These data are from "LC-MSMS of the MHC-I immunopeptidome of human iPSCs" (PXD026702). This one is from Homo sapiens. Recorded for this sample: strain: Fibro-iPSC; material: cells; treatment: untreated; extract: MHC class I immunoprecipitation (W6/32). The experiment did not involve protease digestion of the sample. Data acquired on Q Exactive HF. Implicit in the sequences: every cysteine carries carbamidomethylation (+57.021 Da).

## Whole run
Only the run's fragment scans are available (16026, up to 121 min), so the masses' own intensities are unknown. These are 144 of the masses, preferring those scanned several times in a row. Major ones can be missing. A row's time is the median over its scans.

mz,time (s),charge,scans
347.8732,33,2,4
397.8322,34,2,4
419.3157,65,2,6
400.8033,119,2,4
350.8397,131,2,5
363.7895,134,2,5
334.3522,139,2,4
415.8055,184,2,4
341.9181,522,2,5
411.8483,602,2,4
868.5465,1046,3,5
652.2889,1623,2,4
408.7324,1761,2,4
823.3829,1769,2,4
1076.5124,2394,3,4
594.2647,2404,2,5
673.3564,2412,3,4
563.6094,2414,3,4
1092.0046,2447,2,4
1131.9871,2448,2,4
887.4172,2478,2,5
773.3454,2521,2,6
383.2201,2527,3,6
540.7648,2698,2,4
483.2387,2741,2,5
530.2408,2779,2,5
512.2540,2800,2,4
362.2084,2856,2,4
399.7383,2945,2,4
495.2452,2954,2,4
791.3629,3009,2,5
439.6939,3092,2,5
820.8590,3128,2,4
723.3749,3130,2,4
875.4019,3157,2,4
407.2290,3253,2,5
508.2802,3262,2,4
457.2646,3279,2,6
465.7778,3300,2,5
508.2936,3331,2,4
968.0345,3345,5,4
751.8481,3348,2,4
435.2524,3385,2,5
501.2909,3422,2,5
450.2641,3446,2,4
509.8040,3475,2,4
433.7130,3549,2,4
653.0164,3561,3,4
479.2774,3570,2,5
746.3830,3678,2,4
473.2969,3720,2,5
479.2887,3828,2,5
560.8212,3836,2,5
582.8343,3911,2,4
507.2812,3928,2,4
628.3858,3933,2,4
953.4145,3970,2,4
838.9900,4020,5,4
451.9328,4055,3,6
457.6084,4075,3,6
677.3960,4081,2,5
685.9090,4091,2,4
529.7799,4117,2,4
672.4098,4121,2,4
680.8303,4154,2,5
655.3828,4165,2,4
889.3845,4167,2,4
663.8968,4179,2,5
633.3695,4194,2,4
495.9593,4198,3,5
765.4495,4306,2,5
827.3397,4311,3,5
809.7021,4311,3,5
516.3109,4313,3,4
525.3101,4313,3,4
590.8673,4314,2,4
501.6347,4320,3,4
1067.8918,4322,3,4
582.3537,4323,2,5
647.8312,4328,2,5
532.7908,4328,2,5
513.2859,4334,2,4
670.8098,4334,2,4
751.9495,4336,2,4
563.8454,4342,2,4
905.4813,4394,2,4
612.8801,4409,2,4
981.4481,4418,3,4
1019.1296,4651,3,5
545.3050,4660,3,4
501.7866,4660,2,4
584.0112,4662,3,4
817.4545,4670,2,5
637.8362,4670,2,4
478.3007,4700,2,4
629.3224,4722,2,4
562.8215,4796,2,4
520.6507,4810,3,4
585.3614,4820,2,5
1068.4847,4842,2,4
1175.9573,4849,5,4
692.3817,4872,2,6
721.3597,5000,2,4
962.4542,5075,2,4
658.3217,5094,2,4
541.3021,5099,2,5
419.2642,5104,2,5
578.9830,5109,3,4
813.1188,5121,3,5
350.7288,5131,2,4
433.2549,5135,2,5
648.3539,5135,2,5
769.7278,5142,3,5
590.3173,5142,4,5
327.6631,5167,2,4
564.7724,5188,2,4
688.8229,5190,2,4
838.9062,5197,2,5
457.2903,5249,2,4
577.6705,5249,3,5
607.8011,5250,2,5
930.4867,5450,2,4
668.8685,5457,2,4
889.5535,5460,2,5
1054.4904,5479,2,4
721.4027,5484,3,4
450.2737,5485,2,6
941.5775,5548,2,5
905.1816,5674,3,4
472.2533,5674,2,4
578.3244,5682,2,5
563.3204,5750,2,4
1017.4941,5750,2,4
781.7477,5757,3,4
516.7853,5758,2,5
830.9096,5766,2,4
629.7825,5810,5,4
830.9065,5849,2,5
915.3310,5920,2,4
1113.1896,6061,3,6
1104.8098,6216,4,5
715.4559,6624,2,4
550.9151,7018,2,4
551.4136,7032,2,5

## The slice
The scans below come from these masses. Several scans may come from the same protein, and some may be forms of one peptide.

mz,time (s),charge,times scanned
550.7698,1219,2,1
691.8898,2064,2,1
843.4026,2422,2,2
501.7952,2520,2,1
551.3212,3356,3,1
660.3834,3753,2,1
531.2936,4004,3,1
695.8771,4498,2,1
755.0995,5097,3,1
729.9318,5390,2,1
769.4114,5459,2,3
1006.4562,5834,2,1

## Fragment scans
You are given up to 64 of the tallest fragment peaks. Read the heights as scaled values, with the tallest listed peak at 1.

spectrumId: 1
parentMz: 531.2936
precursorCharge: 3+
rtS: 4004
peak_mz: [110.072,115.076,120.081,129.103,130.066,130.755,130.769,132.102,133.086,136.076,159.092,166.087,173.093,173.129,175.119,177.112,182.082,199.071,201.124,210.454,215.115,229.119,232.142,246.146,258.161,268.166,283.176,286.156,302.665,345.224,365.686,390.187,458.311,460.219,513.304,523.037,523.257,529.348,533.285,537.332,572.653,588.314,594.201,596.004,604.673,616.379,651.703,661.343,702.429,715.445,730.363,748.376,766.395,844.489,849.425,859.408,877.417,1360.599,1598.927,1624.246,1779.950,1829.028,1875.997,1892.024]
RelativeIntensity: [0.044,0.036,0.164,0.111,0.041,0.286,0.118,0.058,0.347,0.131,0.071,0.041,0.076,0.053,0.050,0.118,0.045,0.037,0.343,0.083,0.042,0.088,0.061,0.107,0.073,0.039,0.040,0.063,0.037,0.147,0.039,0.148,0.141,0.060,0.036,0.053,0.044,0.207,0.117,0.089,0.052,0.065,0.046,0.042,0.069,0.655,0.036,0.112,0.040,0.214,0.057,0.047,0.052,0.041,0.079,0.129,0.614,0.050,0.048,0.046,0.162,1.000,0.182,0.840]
Identified fragments: 175.119 (y1 +R); 232.142 (y2 +G); 345.224 (y3 +L); 458.311 (y4 +L); 529.348 (y5 +A); 616.379 (y6 +S); 715.445 (y7 +V); 844.489 (y8 +E); 533.285 (b4); 302.665 (b5 2+ +A); 661.343 (b6 +G); 748.376 (b7 +S); 877.417 (b8 +E); 215.115 (y2-NH3); 730.363 (b7-H2O); 365.686 (b7-H2O 2+); 859.408 (b8-H2O); 523.257 (b10-H2O 2+); 849.425 (a8); 120.081 (imm. F)
Proposed peptide: RFTQAGSEVSALLGR, very likely, 90%
Protein: ATP synthase F(1) complex subunit beta, mitochondrial (ATP5F1B, P06576)

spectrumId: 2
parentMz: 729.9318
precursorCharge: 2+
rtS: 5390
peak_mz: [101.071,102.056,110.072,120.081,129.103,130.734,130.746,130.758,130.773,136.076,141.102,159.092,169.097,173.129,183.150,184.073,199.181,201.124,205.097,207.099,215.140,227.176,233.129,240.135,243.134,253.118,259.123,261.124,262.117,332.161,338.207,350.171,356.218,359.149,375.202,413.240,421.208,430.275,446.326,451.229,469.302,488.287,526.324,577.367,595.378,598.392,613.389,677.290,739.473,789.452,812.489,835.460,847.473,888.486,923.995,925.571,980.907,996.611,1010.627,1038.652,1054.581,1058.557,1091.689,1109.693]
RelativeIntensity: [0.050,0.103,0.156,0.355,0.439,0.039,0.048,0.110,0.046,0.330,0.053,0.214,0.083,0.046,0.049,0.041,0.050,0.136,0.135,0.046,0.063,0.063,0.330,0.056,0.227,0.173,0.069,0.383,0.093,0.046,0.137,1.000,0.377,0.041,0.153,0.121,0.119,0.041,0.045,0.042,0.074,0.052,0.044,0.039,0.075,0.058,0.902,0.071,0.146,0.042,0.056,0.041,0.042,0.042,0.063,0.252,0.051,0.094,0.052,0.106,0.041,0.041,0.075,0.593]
Identified fragments: 253.118 (y2 +YA); 350.171 (y3 +P); 421.208 (y4 +A); 201.124 (b2 +VT); 598.392 (b6); 812.489 (b8 +VD); 925.571 (b9 +L); 1038.652 (b10 +L); 1109.693 (b11 +A); 332.161 (y3-H2O); 240.135 (b3-H2O); 1091.689 (b11-H2O); 173.129 (a2); 413.240 (internal DLLA); 136.076 (imm. Y)
Proposed peptide: VTGIKVVDLLAPYA, near certain, 99%
Protein: ATP synthase F(1) complex subunit beta, mitochondrial (ATP5F1B, P06576)

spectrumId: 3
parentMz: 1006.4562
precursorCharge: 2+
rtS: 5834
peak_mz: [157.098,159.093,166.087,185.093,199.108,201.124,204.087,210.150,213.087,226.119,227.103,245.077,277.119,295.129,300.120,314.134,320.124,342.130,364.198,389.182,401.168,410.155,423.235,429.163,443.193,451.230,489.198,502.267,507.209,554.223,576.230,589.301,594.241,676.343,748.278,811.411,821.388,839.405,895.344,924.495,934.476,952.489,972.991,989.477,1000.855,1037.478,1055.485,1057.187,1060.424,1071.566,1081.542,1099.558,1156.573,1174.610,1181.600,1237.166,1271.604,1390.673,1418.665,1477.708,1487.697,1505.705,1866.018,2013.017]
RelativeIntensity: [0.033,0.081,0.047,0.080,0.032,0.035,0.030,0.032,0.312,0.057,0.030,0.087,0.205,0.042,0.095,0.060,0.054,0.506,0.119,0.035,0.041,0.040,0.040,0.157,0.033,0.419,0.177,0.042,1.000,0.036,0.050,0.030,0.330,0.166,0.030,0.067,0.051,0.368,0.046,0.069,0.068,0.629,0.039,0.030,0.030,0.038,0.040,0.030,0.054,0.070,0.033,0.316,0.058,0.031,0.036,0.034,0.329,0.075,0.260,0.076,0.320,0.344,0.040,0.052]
Identified fragments: 166.087 (y1 +F); 295.129 (y2 +E); 410.155 (y3 +D); 507.209 (y4 +P); 594.241 (y5 +S); 1060.424 (y9); 364.198 (b3 +[+42.0106]-ALH); 451.230 (b4 +S); 676.343 (b6 +PQ); 839.405 (b7 +Y); 952.489 (b8 +I); 1099.558 (b9 +F); 1156.573 (b10 +G); 1271.604 (b11 +D); 1418.665 (b12 +F); 1505.705 (b13 +S); 277.119 (y2-H2O); 489.198 (y4-H2O); 576.230 (y5-H2O); 895.344 (y8-H2O); 821.388 (b7-H2O); 934.476 (b8-H2O); 1081.542 (b9-H2O); 1487.697 (b13-H2O); 423.235 (a4); 811.411 (a7); 924.495 (a8); 1071.566 (a9); 1390.673 (a12); 1477.708 (a13); 157.098 (internal SP-CO); 185.093 (internal SP); 213.087 (internal PD); 226.119 (internal PQ); 245.077 (internal DE); 300.120 (internal SPD); 320.124 (internal FGD); 342.130 (internal PDE); 389.182 (internal PQY); 429.163 (internal SPDE); 502.267 (internal PQYI)
Proposed peptide: [+42.0106]-ALHSPQYIFGDFSPDEF, near certain, 99%
Protein: Ubiquitin carboxyl-terminal hydrolase 10 (USP10, Q14694)

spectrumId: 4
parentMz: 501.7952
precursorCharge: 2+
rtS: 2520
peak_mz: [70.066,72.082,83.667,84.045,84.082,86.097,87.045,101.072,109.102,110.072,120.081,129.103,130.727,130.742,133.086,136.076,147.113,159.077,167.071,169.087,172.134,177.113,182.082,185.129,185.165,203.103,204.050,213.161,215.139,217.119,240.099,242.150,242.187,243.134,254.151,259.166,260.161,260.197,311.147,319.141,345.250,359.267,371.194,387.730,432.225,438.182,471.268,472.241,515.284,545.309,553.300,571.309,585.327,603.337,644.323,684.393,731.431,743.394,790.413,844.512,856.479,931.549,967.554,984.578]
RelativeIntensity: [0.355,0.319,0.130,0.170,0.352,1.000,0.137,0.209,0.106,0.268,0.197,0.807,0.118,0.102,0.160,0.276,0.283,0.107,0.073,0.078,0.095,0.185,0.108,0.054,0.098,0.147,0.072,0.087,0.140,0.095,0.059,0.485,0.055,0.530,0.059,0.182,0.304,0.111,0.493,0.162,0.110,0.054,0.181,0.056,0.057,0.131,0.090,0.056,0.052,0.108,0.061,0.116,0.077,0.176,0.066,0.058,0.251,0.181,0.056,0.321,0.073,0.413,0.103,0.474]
Identified fragments: 147.113 (y1 +K); 260.197 (y2 +L); 359.267 (y3 +V); 603.337 (y5 +DE); 731.431 (y6 +K); 844.512 (y7 +L); 931.549 (y8 +S); 159.077 (b2 +AS); 515.284 (b5 +LKD); 644.323 (b6 +E); 743.394 (b7 +V); 856.479 (b8 +L); 129.103 (y1-H2O); 242.187 (y2-H2O); 585.327 (y5-H2O); 254.151 (b3-H2O); 472.241 (internal KDEV); 72.082 (imm. V); 84.045 (imm. E-H2O); 84.082 (imm. K-NH3); 86.097 (imm. L/I)
Proposed peptide: ASLKDEVLK, near certain, 99%
Protein: Small ribosomal subunit protein uS5 (RPS2, P15880)

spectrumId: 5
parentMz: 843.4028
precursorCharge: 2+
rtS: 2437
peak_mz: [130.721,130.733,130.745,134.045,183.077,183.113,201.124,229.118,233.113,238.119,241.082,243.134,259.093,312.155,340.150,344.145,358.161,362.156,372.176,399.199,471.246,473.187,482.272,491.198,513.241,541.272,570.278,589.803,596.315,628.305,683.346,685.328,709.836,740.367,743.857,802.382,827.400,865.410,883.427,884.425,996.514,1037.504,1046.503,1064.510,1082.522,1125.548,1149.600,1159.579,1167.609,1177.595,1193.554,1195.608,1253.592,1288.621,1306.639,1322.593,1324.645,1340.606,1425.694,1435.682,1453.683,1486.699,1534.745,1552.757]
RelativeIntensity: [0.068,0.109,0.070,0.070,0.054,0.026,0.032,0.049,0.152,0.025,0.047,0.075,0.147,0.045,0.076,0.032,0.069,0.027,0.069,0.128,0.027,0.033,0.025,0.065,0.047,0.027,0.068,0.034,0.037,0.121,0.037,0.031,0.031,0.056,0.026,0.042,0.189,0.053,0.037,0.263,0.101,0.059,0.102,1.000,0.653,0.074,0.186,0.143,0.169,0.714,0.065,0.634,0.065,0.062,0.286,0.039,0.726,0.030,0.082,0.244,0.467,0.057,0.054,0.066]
Identified fragments: 134.045 (y1 +D); 233.113 (y2 +V); 362.156 (y3 +E); 491.198 (y4 +E); 802.382 (y7 +PTI); 1486.699 (y16); 743.857 (y16 2+); 482.272 (b5); 596.315 (b7 +GG); 683.346 (b8 +S); 740.367 (b9 +G); 827.400 (b10 +S); 884.425 (b11 +G); 1082.522 (b13 +PT); 1195.608 (b14 +I); 1324.645 (b15 +E); 1453.683 (b16 +E); 1552.757 (b17 +V); 344.145 (y3-H2O); 473.187 (y4-H2O); 183.077 (b2-NH3); 1064.510 (b13-H2O); 1177.595 (b14-H2O); 1306.639 (b15-H2O); 1435.682 (b16-H2O); 1534.745 (b17-H2O); 1167.609 (a14); 1425.694 (a16); 201.124 (internal EV-CO); 229.118 (internal EV); 241.082 (internal EE-H2O); 243.134 (internal IE); 259.093 (internal EE); 340.150 (internal EEV-H2O); 358.161 (internal EEV); 372.176 (internal IEE); 471.246 (internal IEEV); 570.278 (internal PTIEE)
Proposed peptide: AQGPKGGSGSGPTIEEVD, near certain, 99%
Protein: Heat shock 70 kDa protein 1A (HSPA1A, P0DMV8)

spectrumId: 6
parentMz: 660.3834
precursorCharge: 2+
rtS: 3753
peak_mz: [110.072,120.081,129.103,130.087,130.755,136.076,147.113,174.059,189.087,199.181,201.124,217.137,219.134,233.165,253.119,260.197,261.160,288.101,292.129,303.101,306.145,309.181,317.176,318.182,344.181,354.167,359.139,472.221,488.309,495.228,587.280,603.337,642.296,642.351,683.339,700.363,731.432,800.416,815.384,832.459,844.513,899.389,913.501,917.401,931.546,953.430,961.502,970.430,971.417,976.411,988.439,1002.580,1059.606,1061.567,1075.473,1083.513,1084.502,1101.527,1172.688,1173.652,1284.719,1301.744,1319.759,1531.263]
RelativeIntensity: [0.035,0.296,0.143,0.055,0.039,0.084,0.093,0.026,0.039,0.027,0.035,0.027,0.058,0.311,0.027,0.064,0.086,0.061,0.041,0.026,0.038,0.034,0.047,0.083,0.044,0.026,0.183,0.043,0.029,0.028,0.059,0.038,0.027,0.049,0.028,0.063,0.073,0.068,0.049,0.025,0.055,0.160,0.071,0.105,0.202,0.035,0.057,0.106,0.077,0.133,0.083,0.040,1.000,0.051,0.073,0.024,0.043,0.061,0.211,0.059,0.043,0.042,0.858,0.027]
Against scan 4, the neutral mass is about 317.18 Da heavier. The peaks in common include scan 4's y1, y2, y5, y6, y7 and y8. Shifted by that mass: scan 4's b5 to 832.459 (b8 here), b6 to 961.502 (b9 here), b8 to 1173.652 (b11 here).
Identified fragments: 147.113 (y1 +K); 260.197 (y2 +L); 488.309 (y4 +EV); 603.337 (y5 +D); 731.432 (y6 +K); 844.513 (y7 +L); 931.546 (y8 +S); 1002.580 (y9 +A); 1059.606 (y10 +G); 1172.688 (y11 +L); 261.160 (b2 +FL); 318.182 (b3 +G); 832.459 (b8); 961.502 (b9 +E); 1173.652 (b11 +VL); 129.103 (y1-H2O); 130.087 (y1-NH3); 233.165 (a2); 1319.759 (p); 201.124 (internal SL); 120.081 (imm. F)
Proposed peptide: FLGASLKDEVLK, near certain, 99%
Protein: Small ribosomal subunit protein uS5 (RPS2, P15880)

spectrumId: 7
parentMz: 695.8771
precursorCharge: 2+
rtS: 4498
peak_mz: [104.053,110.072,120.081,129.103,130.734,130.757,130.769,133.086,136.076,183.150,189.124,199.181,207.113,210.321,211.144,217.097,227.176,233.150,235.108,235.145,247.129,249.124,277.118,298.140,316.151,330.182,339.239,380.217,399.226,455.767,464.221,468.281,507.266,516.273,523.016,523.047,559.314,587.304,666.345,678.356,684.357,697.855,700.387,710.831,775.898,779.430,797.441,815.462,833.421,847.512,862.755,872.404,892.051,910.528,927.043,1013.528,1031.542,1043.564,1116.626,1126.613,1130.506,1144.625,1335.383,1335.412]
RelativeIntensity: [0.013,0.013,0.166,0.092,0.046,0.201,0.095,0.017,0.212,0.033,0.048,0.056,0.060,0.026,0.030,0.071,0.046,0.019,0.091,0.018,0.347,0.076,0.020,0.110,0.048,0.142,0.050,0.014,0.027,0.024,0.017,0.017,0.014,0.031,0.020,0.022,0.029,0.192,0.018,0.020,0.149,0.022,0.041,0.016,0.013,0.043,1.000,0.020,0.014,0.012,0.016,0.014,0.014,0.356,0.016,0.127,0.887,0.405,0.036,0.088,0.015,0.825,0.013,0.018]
Identified fragments: 247.129 (y2 +ID); 833.421 (y7); 1043.564 (y9 +PI); 235.108 (b2 +FS); 815.462 (b7); 1031.542 (b9 +SE); 516.273 (b9 2+); 1144.625 (b10 +I); 217.097 (b2-H2O); 330.182 (b3-H2O); 1013.528 (b9-H2O); 507.266 (b9-H2O 2+); 1126.613 (b10-H2O); 207.113 (a2); 1116.626 (a10); 183.150 (internal LP-CO); 199.181 (internal II-CO); 211.144 (internal LP); 227.176 (internal II); 339.239 (internal PIK); 468.281 (internal PIKE); 684.357 (internal PIKESE); 120.081 (imm. F)
Proposed peptide: FSLPIKESEIID, near certain, 99%
Protein: Small ribosomal subunit protein uS5 (RPS2, P15880)

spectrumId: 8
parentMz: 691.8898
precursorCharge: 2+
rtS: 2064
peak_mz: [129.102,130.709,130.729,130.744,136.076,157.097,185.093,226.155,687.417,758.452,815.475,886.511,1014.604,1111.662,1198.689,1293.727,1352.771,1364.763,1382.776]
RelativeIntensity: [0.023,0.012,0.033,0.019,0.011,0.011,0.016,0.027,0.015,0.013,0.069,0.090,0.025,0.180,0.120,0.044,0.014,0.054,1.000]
Identified fragments: 687.417 (y7); 758.452 (y8 +A); 815.475 (y9 +G); 886.511 (y10 +A); 1014.604 (y11 +K); 1111.662 (y12 +P); 1198.689 (y13 +S); 185.093 (b2 +SP); 1293.727 (b14); 157.097 (a2); 1382.776 (p)
Proposed peptide: SPSPKAGAATGRIVA, near certain, 99%
Protein: ATP synthase F(1) complex subunit beta, mitochondrial (ATP5F1B, P06576)

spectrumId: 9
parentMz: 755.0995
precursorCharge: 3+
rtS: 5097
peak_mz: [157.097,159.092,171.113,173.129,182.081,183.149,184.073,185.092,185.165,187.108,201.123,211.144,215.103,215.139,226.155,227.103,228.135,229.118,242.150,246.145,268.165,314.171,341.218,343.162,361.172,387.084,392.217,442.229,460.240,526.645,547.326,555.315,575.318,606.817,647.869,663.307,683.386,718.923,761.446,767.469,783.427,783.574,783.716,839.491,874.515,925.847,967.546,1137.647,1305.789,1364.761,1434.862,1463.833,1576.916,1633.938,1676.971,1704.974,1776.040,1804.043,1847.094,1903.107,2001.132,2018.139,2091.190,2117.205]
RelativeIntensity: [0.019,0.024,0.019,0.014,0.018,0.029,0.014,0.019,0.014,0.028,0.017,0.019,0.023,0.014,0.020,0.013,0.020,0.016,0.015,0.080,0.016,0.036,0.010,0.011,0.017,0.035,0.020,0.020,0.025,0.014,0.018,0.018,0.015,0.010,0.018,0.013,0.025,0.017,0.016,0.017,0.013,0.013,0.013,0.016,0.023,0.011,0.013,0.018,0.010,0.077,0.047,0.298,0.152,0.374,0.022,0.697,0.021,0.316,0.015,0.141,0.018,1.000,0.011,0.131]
Identified fragments: 246.145 (y2 +VQ); 361.172 (y3 +D); 460.240 (y4 +V); 185.092 (b2 +SP); 1364.761 (b15); 1463.833 (b16 +V); 1576.916 (b17 +I); 1633.938 (b18 +G); 1704.974 (b19 +A); 1804.043 (b20 +V); 1903.107 (b21 +V); 2018.139 (b22 +D); 2117.205 (b23 +V); 228.135 (y2-H2O); 229.118 (y2-NH3); 343.162 (y3-H2O); 442.229 (y4-H2O); 783.427 (y8-NH3); 839.491 (y18-H2O 2+); 157.097 (a2); 1676.971 (a19); 1776.040 (a20); 171.113 (internal VA); 187.108 (internal VD-CO); 215.103 (internal VD); 226.155 (internal PK); 242.150 (internal IGA); 314.171 (internal VVD); 341.218 (internal AVIG)
Proposed peptide: SPSPKAGAATGRIVAVIGAVVDVQ, very likely, 90%
Protein: ATP synthase F(1) complex subunit beta, mitochondrial (ATP5F1B, P06576)

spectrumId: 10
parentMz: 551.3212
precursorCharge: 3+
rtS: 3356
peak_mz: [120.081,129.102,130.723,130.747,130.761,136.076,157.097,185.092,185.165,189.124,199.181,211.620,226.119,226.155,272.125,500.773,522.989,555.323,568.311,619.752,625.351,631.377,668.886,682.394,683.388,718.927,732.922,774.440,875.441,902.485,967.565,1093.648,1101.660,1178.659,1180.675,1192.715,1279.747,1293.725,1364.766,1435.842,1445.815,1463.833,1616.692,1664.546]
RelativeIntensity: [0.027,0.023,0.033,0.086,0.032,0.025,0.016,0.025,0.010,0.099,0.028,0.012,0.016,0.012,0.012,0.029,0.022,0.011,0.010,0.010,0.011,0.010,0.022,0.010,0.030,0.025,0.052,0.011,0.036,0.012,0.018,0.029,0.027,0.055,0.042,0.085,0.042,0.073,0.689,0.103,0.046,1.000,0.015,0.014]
Against scan 9, the neutral mass is about 611.33 Da lighter. The peaks in common include that scan's b2, b15 and b16.
Identified fragments: 189.124 (y2 +IG); 185.092 (b2 +SP); 272.125 (b3 +S); 568.311 (b6 +PKA); 1293.725 (b14); 1364.766 (b15 +A); 1463.833 (b16 +V); 1445.815 (b16-H2O); 157.097 (a2); 1435.842 (a16); 226.155 (internal PK)
Proposed peptide: SPSPKAGAATGRIVAVIG, very likely, 90%
Protein: ATP synthase F(1) complex subunit beta, mitochondrial (ATP5F1B, P06576)

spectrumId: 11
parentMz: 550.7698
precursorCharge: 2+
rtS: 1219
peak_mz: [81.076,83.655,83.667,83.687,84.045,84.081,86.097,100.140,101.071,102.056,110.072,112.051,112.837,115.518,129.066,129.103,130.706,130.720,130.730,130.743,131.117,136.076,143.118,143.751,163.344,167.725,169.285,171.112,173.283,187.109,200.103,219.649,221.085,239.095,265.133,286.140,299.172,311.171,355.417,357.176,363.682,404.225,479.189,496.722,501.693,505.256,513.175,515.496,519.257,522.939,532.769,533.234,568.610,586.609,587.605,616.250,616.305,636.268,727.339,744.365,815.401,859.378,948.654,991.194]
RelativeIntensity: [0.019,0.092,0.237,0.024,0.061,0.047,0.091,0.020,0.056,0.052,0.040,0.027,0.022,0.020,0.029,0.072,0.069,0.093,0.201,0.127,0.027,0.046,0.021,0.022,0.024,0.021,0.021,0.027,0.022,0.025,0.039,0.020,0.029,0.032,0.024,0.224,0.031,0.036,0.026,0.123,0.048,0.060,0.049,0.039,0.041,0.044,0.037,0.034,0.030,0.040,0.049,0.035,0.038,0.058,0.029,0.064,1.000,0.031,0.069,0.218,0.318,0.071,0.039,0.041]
Identified fragments: 404.225 (y3 +QTR); 519.257 (y4 +D); 616.305 (y5 +P); 744.365 (y6 +Q); 815.401 (y7 +A); 286.140 (b3 +ADV); 357.176 (b4 +A); 727.339 (y6-NH3); 363.682 (y6-H2O 2+); 143.118 (internal VA-CO); 171.112 (internal VA); 200.103 (internal AQ); 299.172 (internal VAQ); 84.045 (imm. Q-NH3); 101.071 (imm. Q)
Proposed peptide: ADVAQPDQTR, very likely, 95%
Protein: rRNA 2'-O-methyltransferase fibrillarin (FBL, P22087)

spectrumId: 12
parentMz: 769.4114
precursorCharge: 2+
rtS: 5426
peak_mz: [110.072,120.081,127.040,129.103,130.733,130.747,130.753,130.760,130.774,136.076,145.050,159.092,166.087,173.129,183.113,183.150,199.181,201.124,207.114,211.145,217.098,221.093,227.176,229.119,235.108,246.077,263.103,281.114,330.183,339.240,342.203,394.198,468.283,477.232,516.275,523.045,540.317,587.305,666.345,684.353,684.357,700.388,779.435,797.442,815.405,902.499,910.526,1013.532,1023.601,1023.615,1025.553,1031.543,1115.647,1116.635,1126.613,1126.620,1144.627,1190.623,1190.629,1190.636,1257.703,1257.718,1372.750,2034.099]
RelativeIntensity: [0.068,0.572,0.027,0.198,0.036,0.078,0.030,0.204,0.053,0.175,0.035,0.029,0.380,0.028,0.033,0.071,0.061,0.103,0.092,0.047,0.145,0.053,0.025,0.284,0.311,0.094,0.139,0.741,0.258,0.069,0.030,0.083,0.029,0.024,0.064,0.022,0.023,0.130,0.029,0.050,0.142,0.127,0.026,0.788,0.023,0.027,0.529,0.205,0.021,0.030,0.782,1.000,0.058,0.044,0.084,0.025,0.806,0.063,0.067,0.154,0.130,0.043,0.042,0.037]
Against scan 7, the neutral mass is about 147.07 Da heavier. The peaks in common include scan 7's b2, b9, b9 2+ and b10. Moved by the same mass: that scan's y2 to 394.198 (y3 here), y9 to 1190.629 (y10 here).
Identified fragments: 166.087 (y1 +F); 281.114 (y2 +D); 394.198 (y3 +I); 1190.629 (y10); 235.108 (b2 +FS); 902.499 (b8); 1031.543 (b9 +E); 516.275 (b9 2+); 1144.627 (b10 +I); 1257.703 (b11 +I); 1372.750 (b12 +D); 263.103 (y2-H2O); 587.305 (y10-NH3 2+); 217.098 (b2-H2O); 330.183 (b3-H2O); 540.317 (b5-H2O); 1013.532 (b9-H2O); 1126.613 (b10-H2O); 207.114 (a2); 1116.635 (a10); 173.129 (internal SL-CO); 183.113 (internal SL-H2O); 183.150 (internal LP-CO); 199.181 (internal II-CO); 201.124 (internal SL); 211.145 (internal LP); 227.176 (internal II); 229.119 (internal ID); 339.240 (internal PIK); 342.203 (internal IID); 468.283 (internal PIKE); 684.357 (internal PIKESE); 120.081 (imm. F)
Proposed peptide: FSLPIKESEIIDF, near certain, 99%
Protein: Small ribosomal subunit protein uS5 (RPS2, P15880)

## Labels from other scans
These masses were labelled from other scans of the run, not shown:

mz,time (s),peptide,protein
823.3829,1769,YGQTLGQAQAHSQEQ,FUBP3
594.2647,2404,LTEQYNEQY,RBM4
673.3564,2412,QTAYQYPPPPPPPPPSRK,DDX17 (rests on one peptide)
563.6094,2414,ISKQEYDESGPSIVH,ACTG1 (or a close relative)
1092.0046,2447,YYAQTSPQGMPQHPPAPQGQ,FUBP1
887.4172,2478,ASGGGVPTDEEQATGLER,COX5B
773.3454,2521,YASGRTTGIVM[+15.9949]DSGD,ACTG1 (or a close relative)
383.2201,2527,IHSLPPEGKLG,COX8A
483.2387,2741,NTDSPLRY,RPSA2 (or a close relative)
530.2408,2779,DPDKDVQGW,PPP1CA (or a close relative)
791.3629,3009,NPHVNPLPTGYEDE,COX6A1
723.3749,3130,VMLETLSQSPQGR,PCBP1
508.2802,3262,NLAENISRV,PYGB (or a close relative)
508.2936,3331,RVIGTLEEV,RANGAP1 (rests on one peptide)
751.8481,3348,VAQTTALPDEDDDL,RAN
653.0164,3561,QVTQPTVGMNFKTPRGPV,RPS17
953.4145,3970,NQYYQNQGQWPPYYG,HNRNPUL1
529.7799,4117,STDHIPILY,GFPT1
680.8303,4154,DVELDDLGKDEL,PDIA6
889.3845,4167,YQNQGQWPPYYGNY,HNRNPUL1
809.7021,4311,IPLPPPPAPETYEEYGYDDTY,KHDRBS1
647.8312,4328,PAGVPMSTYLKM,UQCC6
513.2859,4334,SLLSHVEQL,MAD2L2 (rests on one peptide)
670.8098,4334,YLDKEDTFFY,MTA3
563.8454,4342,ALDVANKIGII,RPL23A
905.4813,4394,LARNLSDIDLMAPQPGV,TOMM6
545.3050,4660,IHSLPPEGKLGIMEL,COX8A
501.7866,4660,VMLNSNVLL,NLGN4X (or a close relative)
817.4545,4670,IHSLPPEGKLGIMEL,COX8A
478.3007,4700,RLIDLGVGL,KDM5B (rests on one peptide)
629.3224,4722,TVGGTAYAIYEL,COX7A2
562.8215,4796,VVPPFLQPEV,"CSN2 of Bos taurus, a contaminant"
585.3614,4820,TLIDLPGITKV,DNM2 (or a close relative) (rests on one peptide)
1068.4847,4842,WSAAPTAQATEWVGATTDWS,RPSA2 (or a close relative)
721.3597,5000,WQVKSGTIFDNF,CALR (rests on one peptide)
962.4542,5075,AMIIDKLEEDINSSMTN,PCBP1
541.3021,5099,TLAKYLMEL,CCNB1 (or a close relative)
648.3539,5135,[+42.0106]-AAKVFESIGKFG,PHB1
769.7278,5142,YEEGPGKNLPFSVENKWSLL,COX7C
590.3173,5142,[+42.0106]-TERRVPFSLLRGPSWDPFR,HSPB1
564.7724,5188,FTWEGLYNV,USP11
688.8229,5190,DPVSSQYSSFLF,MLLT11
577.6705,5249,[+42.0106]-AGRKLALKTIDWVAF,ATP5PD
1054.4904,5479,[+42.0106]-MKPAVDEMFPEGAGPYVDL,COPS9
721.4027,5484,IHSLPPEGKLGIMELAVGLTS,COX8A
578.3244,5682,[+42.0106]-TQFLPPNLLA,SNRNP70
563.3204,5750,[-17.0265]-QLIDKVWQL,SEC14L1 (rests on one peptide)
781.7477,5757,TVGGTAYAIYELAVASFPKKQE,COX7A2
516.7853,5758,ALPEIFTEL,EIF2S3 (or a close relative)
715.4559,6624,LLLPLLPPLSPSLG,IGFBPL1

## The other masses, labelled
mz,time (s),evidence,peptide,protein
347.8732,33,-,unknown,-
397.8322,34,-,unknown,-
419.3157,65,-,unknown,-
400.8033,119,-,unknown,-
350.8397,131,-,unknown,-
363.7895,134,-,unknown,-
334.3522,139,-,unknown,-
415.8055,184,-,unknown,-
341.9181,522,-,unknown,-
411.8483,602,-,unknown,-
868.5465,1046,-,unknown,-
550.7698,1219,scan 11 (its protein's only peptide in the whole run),ADVAQPDQTR,FBL (rests on one peptide)
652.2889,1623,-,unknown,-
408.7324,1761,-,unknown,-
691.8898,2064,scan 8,SPSPKAGAATGRIVA,ATP5F1B
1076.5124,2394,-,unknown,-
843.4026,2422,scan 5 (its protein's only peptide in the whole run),AQGPKGGSGSGPTIEEVD,HSPA1A (rests on one peptide)
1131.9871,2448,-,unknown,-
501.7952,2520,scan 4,ASLKDEVLK,RPS2
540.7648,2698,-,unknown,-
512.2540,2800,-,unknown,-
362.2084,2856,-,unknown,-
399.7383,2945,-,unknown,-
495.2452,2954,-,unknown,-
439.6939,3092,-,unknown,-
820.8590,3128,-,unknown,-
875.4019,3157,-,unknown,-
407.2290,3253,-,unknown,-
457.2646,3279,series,"likely a PEG-type polymer or detergent, in a series with steps of C2H4O",-
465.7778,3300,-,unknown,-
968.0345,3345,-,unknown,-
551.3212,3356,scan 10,SPSPKAGAATGRIVAVIG,ATP5F1B
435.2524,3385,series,"likely a PEG-type polymer or detergent, in a series with steps of C2H4O",-
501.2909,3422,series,"likely a PEG-type polymer or detergent, in a series with steps of C2H4O",-
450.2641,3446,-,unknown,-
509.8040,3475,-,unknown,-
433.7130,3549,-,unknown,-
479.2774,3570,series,"likely a PEG-type polymer or detergent, in a series with steps of C2H4O",-
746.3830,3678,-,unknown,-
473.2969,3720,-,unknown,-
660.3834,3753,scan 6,FLGASLKDEVLK,RPS2
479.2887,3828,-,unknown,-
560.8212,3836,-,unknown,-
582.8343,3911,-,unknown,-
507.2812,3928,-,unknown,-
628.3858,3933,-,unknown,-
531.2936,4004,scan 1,RFTQAGSEVSALLGR,ATP5F1B
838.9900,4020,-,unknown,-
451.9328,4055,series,"likely a PEG-type polymer or detergent, in a series with steps of C2H4O",-
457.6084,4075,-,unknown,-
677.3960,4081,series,"likely a PEG-type polymer or detergent, in a series with steps of C2H4O",-
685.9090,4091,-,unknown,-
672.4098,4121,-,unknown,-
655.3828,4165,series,"likely a PEG-type polymer or detergent, in a series with steps of C2H4O",-
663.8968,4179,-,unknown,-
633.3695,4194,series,"likely a PEG-type polymer or detergent, in a series with steps of C2H4O",-
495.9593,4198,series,"likely a PEG-type polymer or detergent, in a series with steps of C2H4O",-
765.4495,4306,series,"likely a PEG-type polymer or detergent, in a series with steps of C2H4O",-
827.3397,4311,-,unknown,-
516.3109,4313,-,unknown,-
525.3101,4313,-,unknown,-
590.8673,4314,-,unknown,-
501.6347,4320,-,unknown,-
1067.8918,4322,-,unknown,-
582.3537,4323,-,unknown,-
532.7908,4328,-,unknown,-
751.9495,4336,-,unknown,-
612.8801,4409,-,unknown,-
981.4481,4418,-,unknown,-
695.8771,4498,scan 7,FSLPIKESEIID,RPS2
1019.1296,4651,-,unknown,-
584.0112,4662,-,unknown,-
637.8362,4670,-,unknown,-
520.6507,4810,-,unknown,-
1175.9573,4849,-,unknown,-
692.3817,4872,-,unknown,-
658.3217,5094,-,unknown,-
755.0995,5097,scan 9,SPSPKAGAATGRIVAVIGAVVDVQ,ATP5F1B
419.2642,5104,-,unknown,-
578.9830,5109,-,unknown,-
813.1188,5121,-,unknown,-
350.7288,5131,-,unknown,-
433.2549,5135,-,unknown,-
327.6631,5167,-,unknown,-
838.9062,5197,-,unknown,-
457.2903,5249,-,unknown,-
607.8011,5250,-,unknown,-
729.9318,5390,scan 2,VTGIKVVDLLAPYA,ATP5F1B
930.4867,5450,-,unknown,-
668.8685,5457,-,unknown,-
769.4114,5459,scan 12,FSLPIKESEIIDF,RPS2
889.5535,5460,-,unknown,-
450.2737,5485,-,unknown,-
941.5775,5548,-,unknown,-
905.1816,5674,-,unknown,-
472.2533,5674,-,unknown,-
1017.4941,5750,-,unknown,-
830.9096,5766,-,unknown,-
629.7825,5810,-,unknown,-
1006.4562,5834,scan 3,[+42.0106]-ALHSPQYIFGDFSPDEF,USP10
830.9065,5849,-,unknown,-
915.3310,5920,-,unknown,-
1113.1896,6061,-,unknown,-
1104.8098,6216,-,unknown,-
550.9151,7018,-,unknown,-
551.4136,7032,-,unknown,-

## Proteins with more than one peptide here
- Scans 1, 2, 8, 9 and 10: 5 peptides of ATP synthase F(1) complex subunit beta, mitochondrial (ATP5F1B, P06576). These scans cover residues 51-74, 184-197 and 310-324 of its 529 residues.
- Scans 4, 6, 7 and 12: 4 peptides of Small ribosomal subunit protein uS5 (RPS2, P15880). These scans cover residues 84-108 of its 293 residues.